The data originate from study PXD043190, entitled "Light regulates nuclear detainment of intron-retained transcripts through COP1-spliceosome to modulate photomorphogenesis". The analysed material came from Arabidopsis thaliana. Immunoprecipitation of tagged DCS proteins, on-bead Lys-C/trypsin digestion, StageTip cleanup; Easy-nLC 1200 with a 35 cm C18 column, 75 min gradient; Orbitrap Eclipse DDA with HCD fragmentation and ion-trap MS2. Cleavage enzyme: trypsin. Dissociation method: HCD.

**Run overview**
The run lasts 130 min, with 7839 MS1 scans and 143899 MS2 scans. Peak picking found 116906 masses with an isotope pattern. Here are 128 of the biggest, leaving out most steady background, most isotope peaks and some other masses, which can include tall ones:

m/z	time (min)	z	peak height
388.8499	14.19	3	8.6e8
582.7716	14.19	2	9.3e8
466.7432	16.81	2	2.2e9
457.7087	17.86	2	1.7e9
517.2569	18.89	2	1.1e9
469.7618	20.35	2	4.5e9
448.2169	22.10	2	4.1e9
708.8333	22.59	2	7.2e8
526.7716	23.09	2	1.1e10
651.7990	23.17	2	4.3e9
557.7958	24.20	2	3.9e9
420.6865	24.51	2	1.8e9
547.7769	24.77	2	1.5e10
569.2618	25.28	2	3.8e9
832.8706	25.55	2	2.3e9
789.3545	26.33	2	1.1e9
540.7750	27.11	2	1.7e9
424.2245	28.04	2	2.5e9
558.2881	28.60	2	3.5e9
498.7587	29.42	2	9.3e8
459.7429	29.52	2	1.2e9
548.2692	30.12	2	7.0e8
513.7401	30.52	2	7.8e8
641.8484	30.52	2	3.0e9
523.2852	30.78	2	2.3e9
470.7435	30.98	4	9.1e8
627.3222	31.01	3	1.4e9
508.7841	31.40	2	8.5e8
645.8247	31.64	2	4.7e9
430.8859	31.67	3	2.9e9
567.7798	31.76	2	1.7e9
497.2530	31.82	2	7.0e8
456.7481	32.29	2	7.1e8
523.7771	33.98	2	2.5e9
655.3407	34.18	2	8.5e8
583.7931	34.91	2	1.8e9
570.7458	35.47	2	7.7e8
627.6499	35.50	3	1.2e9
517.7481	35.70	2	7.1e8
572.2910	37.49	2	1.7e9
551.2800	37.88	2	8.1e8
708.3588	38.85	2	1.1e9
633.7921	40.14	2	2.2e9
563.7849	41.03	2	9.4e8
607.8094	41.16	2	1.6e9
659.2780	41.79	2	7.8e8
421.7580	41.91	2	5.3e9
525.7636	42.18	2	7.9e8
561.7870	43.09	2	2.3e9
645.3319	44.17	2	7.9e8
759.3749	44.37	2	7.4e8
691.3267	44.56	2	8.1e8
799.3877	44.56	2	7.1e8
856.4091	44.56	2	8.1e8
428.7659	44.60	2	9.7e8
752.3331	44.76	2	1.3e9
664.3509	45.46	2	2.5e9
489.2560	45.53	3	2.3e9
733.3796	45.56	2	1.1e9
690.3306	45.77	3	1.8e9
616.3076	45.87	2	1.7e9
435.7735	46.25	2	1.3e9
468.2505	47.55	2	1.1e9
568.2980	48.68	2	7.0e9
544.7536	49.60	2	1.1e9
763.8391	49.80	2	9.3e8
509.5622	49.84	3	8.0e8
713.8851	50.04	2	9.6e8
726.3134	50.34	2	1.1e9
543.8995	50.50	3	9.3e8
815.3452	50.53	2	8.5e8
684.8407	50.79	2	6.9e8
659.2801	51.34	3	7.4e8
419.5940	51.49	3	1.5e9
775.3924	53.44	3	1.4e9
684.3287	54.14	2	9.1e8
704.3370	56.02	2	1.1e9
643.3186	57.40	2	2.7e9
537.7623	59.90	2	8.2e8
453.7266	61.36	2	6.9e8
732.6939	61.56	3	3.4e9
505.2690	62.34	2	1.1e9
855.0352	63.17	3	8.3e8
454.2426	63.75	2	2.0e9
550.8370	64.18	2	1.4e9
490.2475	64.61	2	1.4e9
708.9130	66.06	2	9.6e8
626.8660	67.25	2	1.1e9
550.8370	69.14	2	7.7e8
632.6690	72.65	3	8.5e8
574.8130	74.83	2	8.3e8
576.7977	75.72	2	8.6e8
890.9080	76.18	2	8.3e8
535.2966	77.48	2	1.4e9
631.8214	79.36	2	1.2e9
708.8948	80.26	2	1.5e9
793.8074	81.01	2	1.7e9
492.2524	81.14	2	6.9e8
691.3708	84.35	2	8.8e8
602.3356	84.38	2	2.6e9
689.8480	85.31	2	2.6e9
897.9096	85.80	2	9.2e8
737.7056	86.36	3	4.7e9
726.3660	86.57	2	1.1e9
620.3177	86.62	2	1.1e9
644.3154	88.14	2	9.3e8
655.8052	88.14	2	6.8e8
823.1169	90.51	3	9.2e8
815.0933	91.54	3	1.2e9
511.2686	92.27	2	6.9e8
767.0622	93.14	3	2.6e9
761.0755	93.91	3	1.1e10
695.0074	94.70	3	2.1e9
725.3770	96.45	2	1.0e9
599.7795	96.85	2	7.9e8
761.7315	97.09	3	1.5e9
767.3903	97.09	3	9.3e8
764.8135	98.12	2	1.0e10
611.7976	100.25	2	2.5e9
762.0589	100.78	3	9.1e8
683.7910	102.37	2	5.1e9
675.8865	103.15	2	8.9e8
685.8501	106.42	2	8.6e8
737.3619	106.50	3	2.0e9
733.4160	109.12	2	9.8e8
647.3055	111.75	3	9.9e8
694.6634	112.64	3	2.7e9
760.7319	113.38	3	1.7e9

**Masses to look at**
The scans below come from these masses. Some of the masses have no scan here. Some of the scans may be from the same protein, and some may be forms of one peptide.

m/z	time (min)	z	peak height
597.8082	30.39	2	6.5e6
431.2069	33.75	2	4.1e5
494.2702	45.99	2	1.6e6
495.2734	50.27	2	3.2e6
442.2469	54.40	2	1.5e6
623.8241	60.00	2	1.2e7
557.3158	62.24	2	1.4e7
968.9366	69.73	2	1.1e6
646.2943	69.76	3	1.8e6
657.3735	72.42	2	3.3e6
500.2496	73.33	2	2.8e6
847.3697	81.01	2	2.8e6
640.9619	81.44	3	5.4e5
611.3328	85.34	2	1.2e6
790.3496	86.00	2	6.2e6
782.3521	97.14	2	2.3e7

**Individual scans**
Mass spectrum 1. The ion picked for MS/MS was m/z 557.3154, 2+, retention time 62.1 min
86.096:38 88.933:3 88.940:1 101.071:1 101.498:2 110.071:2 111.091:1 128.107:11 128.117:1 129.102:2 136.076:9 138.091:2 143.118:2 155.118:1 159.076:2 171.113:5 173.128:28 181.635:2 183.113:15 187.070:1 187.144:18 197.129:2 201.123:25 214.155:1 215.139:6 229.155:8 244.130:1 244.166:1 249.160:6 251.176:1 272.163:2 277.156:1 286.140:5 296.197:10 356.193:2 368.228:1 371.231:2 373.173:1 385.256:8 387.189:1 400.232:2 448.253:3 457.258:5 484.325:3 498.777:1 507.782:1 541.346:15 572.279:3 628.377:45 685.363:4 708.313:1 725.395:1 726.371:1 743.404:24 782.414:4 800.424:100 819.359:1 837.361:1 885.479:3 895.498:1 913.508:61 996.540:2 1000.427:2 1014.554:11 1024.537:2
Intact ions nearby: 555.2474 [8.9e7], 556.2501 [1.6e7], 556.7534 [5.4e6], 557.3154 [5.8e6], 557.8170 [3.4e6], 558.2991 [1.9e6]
Call: VTLGDSGVRPL (confidence 0.99)
Identified fragments:
ion	m/z
Imm-L/I	86.096
int. LG-CO	143.118
int. LG	171.113
a2	173.128
b2-H2O	183.113
int. TL-CO	187.144
int. TL-H2O	197.129
b2	201.123
int. TL	215.139
y2	229.155
int. SGV	244.130
int. LGD	286.140
b3-H2O	296.197
y3-NH3	368.228
b4	371.231
int. LGDS	373.173
y3	385.256
int. TLGD	387.189
int. SGVR	400.232
y9-H2O^2	448.253
y9^2	457.258
y4	484.325
y10-H2O^2	498.777
y10^2	507.782
y5	541.346
y6	628.377
y7-H2O	725.395
y7-NH3	726.371
y7	743.404
y8-H2O	782.414
y8	800.424
b9	885.479
y9-H2O	895.498
y9	913.508
y10-H2O	996.540
y10	1014.554

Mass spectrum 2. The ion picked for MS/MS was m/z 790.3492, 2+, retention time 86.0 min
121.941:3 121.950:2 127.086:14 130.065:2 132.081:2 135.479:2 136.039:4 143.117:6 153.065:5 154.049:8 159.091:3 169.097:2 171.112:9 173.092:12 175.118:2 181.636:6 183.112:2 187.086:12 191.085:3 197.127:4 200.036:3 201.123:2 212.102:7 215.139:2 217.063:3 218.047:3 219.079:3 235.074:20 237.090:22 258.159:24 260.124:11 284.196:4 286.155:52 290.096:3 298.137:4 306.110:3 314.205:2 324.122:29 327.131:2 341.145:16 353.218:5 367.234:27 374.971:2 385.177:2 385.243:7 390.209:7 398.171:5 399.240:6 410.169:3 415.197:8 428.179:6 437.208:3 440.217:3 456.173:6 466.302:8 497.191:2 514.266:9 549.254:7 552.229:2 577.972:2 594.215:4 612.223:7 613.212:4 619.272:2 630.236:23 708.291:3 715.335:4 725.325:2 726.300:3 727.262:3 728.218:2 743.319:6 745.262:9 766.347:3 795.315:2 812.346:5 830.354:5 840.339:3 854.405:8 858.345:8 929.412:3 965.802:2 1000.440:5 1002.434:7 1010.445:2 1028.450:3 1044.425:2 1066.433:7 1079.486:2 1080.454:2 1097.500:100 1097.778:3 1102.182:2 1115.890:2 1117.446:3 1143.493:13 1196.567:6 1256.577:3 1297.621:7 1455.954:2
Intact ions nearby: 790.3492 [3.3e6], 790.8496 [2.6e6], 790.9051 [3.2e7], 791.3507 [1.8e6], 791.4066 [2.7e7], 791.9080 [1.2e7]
Call: VWLDPNESSDISM(+15.99)A (confidence 0.99)
Identified fragments:
ion	m/z
Imm-W	159.091
y2-CH4SO	173.092
y2-H2O	219.079
y2	237.090
a2	258.159
y3-CH4SO	260.124
b2	286.155
int. SSD	290.096
y3-H2O	306.110
y3	324.122
int. DPN	327.131
int. PNE	341.145
b3	399.240
int. WLD	415.197
int. PNES	428.179
y4	437.208
int. DPNE	456.173
b4	514.266
y5	552.229
int. PNESSD	630.236
y7-H2O	708.291
y7	726.300
b7	854.405
y10-CH4SO	1002.434
y10	1066.433
b10	1143.493
b11	1256.577

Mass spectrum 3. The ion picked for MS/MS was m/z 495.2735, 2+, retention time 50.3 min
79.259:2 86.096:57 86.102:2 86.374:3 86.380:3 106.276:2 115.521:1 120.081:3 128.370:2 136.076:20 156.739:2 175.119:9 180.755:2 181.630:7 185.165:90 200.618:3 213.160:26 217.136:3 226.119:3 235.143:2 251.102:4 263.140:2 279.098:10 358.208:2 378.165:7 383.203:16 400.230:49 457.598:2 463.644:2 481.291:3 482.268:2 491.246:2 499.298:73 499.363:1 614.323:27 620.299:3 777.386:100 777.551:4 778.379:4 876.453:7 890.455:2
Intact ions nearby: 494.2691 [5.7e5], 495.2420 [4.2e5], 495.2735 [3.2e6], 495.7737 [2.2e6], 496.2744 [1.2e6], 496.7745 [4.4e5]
Call: LVYDVPGAR (confidence 0.99)
Identified fragments:
ion	m/z
Imm-L/I	86.096
Imm-Y	136.076
y1	175.119
a2	185.165
y4^2	200.618
b2	213.160
int. PGA	226.119
int. VY-CO	235.143
int. YD-CO	251.102
int. VY	263.140
int. YD	279.098
b3-H2O	358.208
int. VYD	378.165
y4-NH3	383.203
y4	400.230
y5-NH3	482.268
b4	491.246
y5	499.298
y6	614.323
y7	777.386
y8	876.453

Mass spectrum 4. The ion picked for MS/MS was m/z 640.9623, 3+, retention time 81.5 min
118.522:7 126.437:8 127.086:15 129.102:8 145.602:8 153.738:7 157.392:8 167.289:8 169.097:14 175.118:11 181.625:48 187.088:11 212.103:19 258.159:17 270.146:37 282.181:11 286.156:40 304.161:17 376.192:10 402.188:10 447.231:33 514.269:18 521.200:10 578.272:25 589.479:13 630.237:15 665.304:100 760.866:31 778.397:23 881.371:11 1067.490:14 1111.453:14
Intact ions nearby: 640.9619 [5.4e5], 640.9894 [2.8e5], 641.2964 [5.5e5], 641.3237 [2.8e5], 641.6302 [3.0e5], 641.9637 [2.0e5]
Relative to scan 2, the neutral mass is about 341.18 Da heavier. The peaks in common include that scan's b2 and b4. Moved by the same mass: that scan's y2 to 578.272 (y5 here), y3 to 665.304 (y6 here), y4 to 778.397 (y7 here), y7 to 1067.490 (y10 here).
Call: VWLDPNESSDISMANSR (confidence 0.99)
Identified fragments:
ion	m/z
y1	175.118
int. PN	212.103
a2	258.159
b2	286.156
y3	376.192
y4	447.231
b4	514.269
y5	578.272
int. PNESSD	630.237
y6	665.304
y7	778.397
y10	1067.490

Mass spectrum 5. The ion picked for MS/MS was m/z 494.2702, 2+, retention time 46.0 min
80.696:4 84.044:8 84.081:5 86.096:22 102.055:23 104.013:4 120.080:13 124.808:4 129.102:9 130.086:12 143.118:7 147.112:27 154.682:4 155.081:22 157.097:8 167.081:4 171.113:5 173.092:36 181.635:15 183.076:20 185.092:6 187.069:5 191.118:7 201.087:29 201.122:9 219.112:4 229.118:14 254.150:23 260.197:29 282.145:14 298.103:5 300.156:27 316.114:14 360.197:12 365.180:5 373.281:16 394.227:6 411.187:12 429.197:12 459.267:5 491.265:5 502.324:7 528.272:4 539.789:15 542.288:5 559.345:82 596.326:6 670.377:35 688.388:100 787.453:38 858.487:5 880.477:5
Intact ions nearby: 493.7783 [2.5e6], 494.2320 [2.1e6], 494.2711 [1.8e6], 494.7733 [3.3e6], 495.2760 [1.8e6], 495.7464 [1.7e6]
Call: EAVEGELLK (confidence 0.99)
Identified fragments:
ion	m/z
Imm-E-H2O	84.044
Imm-K-NH3	84.081
Imm-L/I	86.096
a1	102.055
y1-H2O	129.102
y1-NH3	130.086
int. AV-CO	143.118
y1	147.112
int. AV	171.113
a2	173.092
b2-H2O	183.076
int. EG	187.069
b2	201.087
int. VE-CO	201.122
int. VE	229.118
y2	260.197
b3-H2O	282.145
int. EGE-H2O	298.103
b3	300.156
int. EGE	316.114
y3	373.281
y7^2	394.227
b4-H2O	411.187
b4	429.197
y4	502.324
y5	559.345
y6-H2O	670.377
y6	688.388
y7	787.453
y8	858.487

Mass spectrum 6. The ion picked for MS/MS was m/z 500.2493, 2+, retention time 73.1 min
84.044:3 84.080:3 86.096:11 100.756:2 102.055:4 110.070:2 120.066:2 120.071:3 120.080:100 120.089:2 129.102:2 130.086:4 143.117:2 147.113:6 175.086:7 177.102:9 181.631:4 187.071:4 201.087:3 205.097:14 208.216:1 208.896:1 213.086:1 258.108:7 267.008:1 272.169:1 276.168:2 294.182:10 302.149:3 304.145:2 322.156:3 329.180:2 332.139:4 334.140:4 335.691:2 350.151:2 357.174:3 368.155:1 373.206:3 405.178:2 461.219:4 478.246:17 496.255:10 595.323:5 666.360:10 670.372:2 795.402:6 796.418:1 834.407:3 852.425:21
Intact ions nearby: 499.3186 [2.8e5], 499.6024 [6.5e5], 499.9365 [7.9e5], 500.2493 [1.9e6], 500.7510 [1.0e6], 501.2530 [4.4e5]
Call: unassigned

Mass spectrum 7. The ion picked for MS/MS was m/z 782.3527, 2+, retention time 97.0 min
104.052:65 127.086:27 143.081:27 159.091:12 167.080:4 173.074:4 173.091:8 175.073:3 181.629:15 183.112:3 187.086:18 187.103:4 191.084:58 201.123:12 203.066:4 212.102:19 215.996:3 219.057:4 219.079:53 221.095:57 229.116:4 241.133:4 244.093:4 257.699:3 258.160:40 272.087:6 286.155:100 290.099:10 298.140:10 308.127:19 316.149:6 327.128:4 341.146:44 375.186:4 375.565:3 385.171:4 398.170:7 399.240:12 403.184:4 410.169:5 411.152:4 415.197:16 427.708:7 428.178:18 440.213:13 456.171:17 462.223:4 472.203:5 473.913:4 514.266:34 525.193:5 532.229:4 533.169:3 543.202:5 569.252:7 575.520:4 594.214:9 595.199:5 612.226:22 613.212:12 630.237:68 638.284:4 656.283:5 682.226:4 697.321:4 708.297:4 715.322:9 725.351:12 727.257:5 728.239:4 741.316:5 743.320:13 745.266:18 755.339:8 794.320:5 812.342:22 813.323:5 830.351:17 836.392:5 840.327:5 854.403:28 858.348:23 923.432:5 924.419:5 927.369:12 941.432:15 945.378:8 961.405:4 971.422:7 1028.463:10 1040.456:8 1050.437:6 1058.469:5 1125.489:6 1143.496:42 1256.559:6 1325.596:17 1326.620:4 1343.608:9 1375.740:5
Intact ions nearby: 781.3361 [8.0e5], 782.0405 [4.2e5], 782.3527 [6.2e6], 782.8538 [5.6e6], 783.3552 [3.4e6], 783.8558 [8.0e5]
Relative to scan 2, the neutral mass is about 15.99 Da lighter. Shared peaks include scan 2's b2, b3, b4, b7, b10 and b11. Moved by the same mass: that scan's y2 to 221.095, y3 to 308.127, y10 to 1050.437.
Call: VWLDPNESSDISMA (confidence 0.99)
Identified fragments:
ion	m/z
Imm-M	104.052
Imm-W	159.091
y2	221.095
a2	258.160
int. SSD-H2O	272.087
b2	286.155
int. SSD	290.099
int. SDI-H2O	298.140
y3	308.127
int. SDI	316.149
int. DPN	327.128
int. PNE	341.146
b3	399.240
int. SSDI	403.184
int. WLD	415.197
int. PNES	428.178
int. LDPN	440.213
int. DPNE	456.171
b4	514.266
int. PNESSD	630.237
b6	725.351
b7-H2O	836.392
b7	854.403
b8-H2O	923.432
b8-NH3	924.419
b8	941.432
b9	1028.463
y10	1050.437
b10-H2O	1125.489
b10	1143.496
b11	1256.559
b12-H2O	1325.596
b12	1343.608

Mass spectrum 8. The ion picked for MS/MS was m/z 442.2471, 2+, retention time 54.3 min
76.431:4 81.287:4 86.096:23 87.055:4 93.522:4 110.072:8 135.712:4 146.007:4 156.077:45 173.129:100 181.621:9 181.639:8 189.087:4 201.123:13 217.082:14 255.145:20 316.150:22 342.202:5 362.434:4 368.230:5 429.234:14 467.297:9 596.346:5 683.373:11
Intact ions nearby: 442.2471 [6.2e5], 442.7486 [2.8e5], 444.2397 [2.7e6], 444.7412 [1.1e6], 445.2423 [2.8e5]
Call: SLSEVLVH (confidence 0.99)
Identified fragments:
ion	m/z
Imm-L/I	86.096
Imm-H	110.072
y1	156.077
a2	173.129
int. SE-CO	189.087
b2	201.123
int. SE	217.082
y2	255.145
int. SEV	316.150
int. EVL	342.202
y3	368.230
int. LSEV	429.234
y4	467.297
y5	596.346
y6	683.373

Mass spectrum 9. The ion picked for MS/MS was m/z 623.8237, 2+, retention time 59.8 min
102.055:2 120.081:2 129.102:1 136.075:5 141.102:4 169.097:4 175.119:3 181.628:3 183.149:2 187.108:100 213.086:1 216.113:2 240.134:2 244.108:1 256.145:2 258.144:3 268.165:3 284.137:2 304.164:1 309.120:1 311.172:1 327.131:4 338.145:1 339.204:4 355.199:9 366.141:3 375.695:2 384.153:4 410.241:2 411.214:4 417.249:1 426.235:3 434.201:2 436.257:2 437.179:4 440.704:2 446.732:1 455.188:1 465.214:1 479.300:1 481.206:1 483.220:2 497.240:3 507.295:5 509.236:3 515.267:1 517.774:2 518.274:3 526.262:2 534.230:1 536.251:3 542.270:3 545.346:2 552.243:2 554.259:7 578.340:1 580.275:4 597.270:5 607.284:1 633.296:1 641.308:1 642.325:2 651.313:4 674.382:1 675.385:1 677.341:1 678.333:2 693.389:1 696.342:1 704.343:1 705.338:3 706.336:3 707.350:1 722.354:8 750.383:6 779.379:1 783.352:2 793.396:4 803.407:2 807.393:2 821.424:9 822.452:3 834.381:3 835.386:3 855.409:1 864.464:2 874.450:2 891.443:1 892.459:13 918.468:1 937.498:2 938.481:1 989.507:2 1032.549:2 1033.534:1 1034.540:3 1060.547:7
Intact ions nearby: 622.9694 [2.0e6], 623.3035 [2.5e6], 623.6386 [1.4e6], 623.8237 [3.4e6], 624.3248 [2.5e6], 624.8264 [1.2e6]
Call: GPGGDVAPVAAPAPA (confidence 0.98)
Identified fragments:
ion	m/z
y2-H2O	169.097
y2	187.108
y3-H2O	240.134
y3	258.144
int. VAP	268.165
int. AAPA	311.172
int. PGGD	327.131
int. APVA	339.204
y4	355.199
b5-H2O	366.141
b5	384.153
y5	426.235
int. PVAAP	436.257
b6-H2O	465.214
b6	483.220
int. PGGDVA	497.240
int. PVAAPA	507.295
a7	526.262
b7-H2O	536.251
b7	554.259
b8-H2O	633.296
b8	651.313
y8	693.389
b9	750.383
b10-H2O	803.407
b10	821.424
a11	864.464
b11-H2O	874.450
b11	892.459
b12	989.507
a13	1032.549
b13	1060.547

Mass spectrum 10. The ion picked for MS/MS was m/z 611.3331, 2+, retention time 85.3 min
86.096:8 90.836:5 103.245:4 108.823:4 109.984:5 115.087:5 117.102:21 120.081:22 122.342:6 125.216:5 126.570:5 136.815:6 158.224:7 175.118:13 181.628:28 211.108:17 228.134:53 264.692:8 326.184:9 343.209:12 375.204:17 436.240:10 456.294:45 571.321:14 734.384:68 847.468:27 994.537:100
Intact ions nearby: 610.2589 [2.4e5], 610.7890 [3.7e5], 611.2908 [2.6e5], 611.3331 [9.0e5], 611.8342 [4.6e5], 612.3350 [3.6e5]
Call: VQFIYDLPAR (confidence 0.99)
Identified fragments:
ion	m/z
Imm-L/I	86.096
Imm-F	120.081
y1	175.118
b2-NH3	211.108
b2	228.134
y3-NH3	326.184
y3	343.209
b3	375.204
y4	456.294
y5	571.321
y6	734.384
y7	847.468
y8	994.537

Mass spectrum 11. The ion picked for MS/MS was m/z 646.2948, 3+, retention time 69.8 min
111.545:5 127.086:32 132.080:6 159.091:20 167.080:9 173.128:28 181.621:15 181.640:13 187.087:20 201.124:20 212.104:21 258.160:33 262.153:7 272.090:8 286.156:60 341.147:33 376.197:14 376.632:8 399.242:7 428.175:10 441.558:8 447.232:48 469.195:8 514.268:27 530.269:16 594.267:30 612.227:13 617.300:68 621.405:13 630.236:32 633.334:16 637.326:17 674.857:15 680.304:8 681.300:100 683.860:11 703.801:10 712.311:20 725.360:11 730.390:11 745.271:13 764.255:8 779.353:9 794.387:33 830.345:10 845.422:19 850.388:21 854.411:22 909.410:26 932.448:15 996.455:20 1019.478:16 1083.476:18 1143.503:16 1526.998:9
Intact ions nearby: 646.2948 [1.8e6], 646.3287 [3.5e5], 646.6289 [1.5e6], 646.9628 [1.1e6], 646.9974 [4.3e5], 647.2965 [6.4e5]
Relative to scan 4, this peptide measures about 16.00 Da heavier. The peaks in common include that scan's b2, b4, y3 and y4. Moved by the same mass: that scan's y5 to 594.267, y6 to 681.300, y7 to 794.387, y10 to 1083.476.
Call: VWLDPNESSDISM(+15.99)ANSR (confidence 0.99)
Identified fragments:
ion	m/z
Imm-W	159.091
int. IS-CO	173.128
int. IS	201.124
int. PN	212.104
a2	258.160
y2	262.153
b2	286.156
int. PNE	341.147
y3	376.197
b3	399.242
y4	447.232
b4	514.268
y5-CH4SO	530.269
y5	594.267
y6-CH4SO	617.300
int. PNESSD	630.236
y6	681.300
y13-NH3^2	703.801
y13^2	712.311
b6	725.360
y7-CH4SO	730.390
y7	794.387
b7	854.411
y8	909.410
y9-CH4SO	932.448
y9	996.455
y10-CH4SO	1019.478
y10	1083.476
b10	1143.503

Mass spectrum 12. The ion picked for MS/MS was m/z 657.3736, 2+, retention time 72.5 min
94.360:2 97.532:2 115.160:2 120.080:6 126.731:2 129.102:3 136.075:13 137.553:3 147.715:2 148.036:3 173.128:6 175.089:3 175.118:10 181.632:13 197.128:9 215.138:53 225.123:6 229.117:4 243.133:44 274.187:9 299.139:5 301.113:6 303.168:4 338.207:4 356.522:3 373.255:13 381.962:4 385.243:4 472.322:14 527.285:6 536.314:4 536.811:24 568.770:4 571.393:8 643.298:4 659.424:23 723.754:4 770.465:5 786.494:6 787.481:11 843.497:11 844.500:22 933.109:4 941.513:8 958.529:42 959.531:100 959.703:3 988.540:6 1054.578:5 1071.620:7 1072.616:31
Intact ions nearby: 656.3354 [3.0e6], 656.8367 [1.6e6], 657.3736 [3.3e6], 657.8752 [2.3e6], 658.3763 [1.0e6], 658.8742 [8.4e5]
Call: ELLN(+0.98)GQSVVVVR (confidence 0.60) or ELLNGQ(+0.98)SVVVVR (confidence 0.40)
The doubt is over which residue is modified.
Identified fragments, taking the likeliest candidate:
ion	m/z
y1	175.118
a2	215.138
b2-H2O	225.123
int. LN(+0.98)	229.117
b2	243.133
y2	274.187
int. N(+0.98)GQ	301.113
b3-H2O	338.207
y3	373.255
int. SVVV	385.243
y4	472.322
y10^2	536.314
y5	571.393
y8	843.497
y9-NH3	941.513
y9	958.529
y10-NH3	1054.578
y10	1071.620

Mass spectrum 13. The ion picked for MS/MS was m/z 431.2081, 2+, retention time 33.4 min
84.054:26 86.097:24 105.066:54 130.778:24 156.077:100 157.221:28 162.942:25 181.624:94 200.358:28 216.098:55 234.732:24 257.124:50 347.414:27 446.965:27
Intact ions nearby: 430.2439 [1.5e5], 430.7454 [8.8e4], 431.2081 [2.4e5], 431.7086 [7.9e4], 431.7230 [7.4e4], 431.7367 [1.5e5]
Call: SQLFETH (confidence 0.90)
Identified fragments:
ion	m/z
Imm-L/I	86.097
y1	156.077
b2	216.098
y2	257.124

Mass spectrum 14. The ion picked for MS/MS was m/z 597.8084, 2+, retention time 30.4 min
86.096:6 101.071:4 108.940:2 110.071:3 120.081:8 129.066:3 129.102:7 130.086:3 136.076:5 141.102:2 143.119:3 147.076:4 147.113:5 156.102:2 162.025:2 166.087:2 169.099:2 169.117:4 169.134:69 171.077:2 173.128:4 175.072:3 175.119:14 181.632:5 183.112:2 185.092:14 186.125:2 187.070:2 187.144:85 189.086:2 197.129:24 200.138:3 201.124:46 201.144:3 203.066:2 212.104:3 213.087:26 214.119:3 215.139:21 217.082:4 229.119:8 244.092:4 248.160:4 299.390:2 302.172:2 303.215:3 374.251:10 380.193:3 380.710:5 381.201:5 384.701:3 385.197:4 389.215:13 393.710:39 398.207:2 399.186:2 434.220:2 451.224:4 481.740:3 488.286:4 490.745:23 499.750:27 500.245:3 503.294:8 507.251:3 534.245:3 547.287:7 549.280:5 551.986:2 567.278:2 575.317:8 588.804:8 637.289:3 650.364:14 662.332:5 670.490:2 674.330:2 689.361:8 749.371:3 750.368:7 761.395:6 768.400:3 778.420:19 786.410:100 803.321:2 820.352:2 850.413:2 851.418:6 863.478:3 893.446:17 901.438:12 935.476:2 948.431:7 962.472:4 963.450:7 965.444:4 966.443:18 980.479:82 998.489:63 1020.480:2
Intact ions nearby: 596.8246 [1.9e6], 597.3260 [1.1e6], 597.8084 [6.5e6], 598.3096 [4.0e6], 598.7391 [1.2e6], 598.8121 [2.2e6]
Call: TLSDQFEAKR (confidence 0.99)
Identified fragments:
ion	m/z
Imm-L/I	86.096
Imm-Q	101.071
Imm-F	120.081
y1	175.119
a2	187.144
b2-H2O	197.129
b2	215.139
b3	302.172
y2	303.215
y3	374.251
y6-H2O^2	380.710
y6-NH3^2	381.201
b4-H2O	399.186
y8-H2O^2	481.740
y8^2	490.745
y4	503.294
y9^2	547.287
p-H2O^2	588.804
y5	650.364
y6-NH3	761.395
y6	778.420
y7	893.446
y8-H2O	962.472
y8-NH3	963.450
y8	980.479

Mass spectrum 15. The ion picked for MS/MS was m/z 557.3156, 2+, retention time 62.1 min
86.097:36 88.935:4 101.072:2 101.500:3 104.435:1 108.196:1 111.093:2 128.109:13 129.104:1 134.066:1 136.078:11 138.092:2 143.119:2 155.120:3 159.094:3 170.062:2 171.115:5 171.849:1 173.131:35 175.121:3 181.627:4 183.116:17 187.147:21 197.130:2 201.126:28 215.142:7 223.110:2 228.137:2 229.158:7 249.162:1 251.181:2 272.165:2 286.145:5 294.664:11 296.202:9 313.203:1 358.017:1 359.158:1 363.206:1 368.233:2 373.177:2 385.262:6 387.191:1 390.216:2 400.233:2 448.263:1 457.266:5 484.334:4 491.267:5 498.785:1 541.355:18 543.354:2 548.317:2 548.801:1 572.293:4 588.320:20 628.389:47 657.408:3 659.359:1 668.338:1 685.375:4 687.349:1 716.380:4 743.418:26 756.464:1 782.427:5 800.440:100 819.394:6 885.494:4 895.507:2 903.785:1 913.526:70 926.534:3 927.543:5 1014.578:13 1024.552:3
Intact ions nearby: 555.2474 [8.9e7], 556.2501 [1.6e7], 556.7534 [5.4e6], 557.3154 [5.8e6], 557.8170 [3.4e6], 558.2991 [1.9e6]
The same precursor as scan 1 and at about the same time. The peaks in common include scan 1's y3, y4, y5, y6, y7, y8, y9 and y9^2.
Call: VTLGDSGVRPL (confidence 0.99)
Identified fragments:
ion	m/z
Imm-L/I	86.097
int. LG-CO	143.119
int. LG	171.115
a2	173.131
b2-H2O	183.116
int. TL-CO	187.147
int. TL-H2O	197.130
b2	201.126
int. TL	215.142
y2	229.158
int. TLG	272.165
int. LGD	286.145
b3-H2O	296.202
int. GVR	313.203
y7-H2O^2	363.206
y3-NH3	368.233
int. LGDS	373.177
y3	385.262
int. TLGD	387.191
y9-H2O^2	448.263
y9^2	457.266
y4	484.334
y10-H2O^2	498.785
y5	541.355
p-H2O^2	548.317
y6	628.389
y7	743.418
y8-H2O	782.427
y8	800.440
b9	885.494
y9-H2O	895.507
y9	913.526
y10	1014.578

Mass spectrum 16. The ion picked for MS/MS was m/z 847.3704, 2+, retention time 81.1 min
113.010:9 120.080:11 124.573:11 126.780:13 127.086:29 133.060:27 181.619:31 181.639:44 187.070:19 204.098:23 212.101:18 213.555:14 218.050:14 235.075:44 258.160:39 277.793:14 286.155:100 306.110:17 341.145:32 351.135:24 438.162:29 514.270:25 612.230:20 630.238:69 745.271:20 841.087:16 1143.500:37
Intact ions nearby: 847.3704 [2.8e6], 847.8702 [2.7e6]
Relative to scan 2, this peptide measures about 114.04 Da heavier. Shared peaks include that scan's b2, b4 and b10. Moved by the same mass: scan 2's y2 to 351.135 (y3 here), y3 to 438.162 (y4 here).
Call: VWLDPNESSDISM(+15.99)AN (confidence 0.99)
Identified fragments:
ion	m/z
y1	133.060
y2-NH3	187.070
y2	204.098
int. PN	212.101
int. SM(+15.99)	235.075
a2	258.160
b2	286.155
int. SM(+15.99)A	306.110
int. PNE	341.145
y3	351.135
y4	438.162
b4	514.270
int. PNESSD	630.238
b10	1143.500

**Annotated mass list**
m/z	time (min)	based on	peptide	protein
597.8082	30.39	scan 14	TLSDQFEAKR	RPL19A (or a close relative)
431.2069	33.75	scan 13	SQLFETH	VPS51
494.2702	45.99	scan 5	EAVEGELLK	VPS51
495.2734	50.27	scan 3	LVYDVPGAR	glutamate-1-semialdehyde 2,1-aminomutase (A0A7G2ESI9)
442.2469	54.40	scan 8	SLSEVLVH	glutamate-1-semialdehyde 2,1-aminomutase (A0A7G2ESI9)
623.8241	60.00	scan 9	GPGGDVAPVAAPAPA	RPL19A
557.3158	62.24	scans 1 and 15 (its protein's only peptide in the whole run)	VTLGDSGVRPL	SAR1B (rests on one peptide)
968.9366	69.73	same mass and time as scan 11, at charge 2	VWLDPNESSDISM(+15.99)ANSR	RPL19A
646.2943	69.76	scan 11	VWLDPNESSDISM(+15.99)ANSR	RPL19A
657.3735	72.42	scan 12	ELLN(+0.98)GQSVVVVR (site uncertain)	RPL13AB
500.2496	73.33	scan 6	unassigned	-
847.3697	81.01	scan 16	VWLDPNESSDISM(+15.99)AN	RPL19A
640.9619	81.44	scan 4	VWLDPNESSDISMANSR	RPL19A
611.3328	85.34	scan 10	VQFIYDLPAR	VPS51
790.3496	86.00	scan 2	VWLDPNESSDISM(+15.99)A	RPL19A
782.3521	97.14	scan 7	VWLDPNESSDISMA	RPL19A

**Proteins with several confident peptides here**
- Scans 2, 4, 7, 9, 11, 14 and 16: 5 peptides of Large ribosomal subunit protein eL19x (RPL19A, Q9SRX2). These scans cover residues 22-38, 154-163 and 184-198 of its 214 residues. 1 of the peptides could also come from a close relative.
- Scans 3 and 8: 2 peptides of glutamate-1-semialdehyde 2,1-aminomutase (AT9943_LOCUS13094, A0A7G2ESI9). These scans cover residues 64-71 and 125-133 of its 926 residues.
- Scans 5, 10 and 13: 3 peptides of Vacuolar protein sorting-associated protein 51 homolog (VPS51, Q0WQ75). These scans cover residues 157-166, 409-417 and 655-661 of its 780 residues.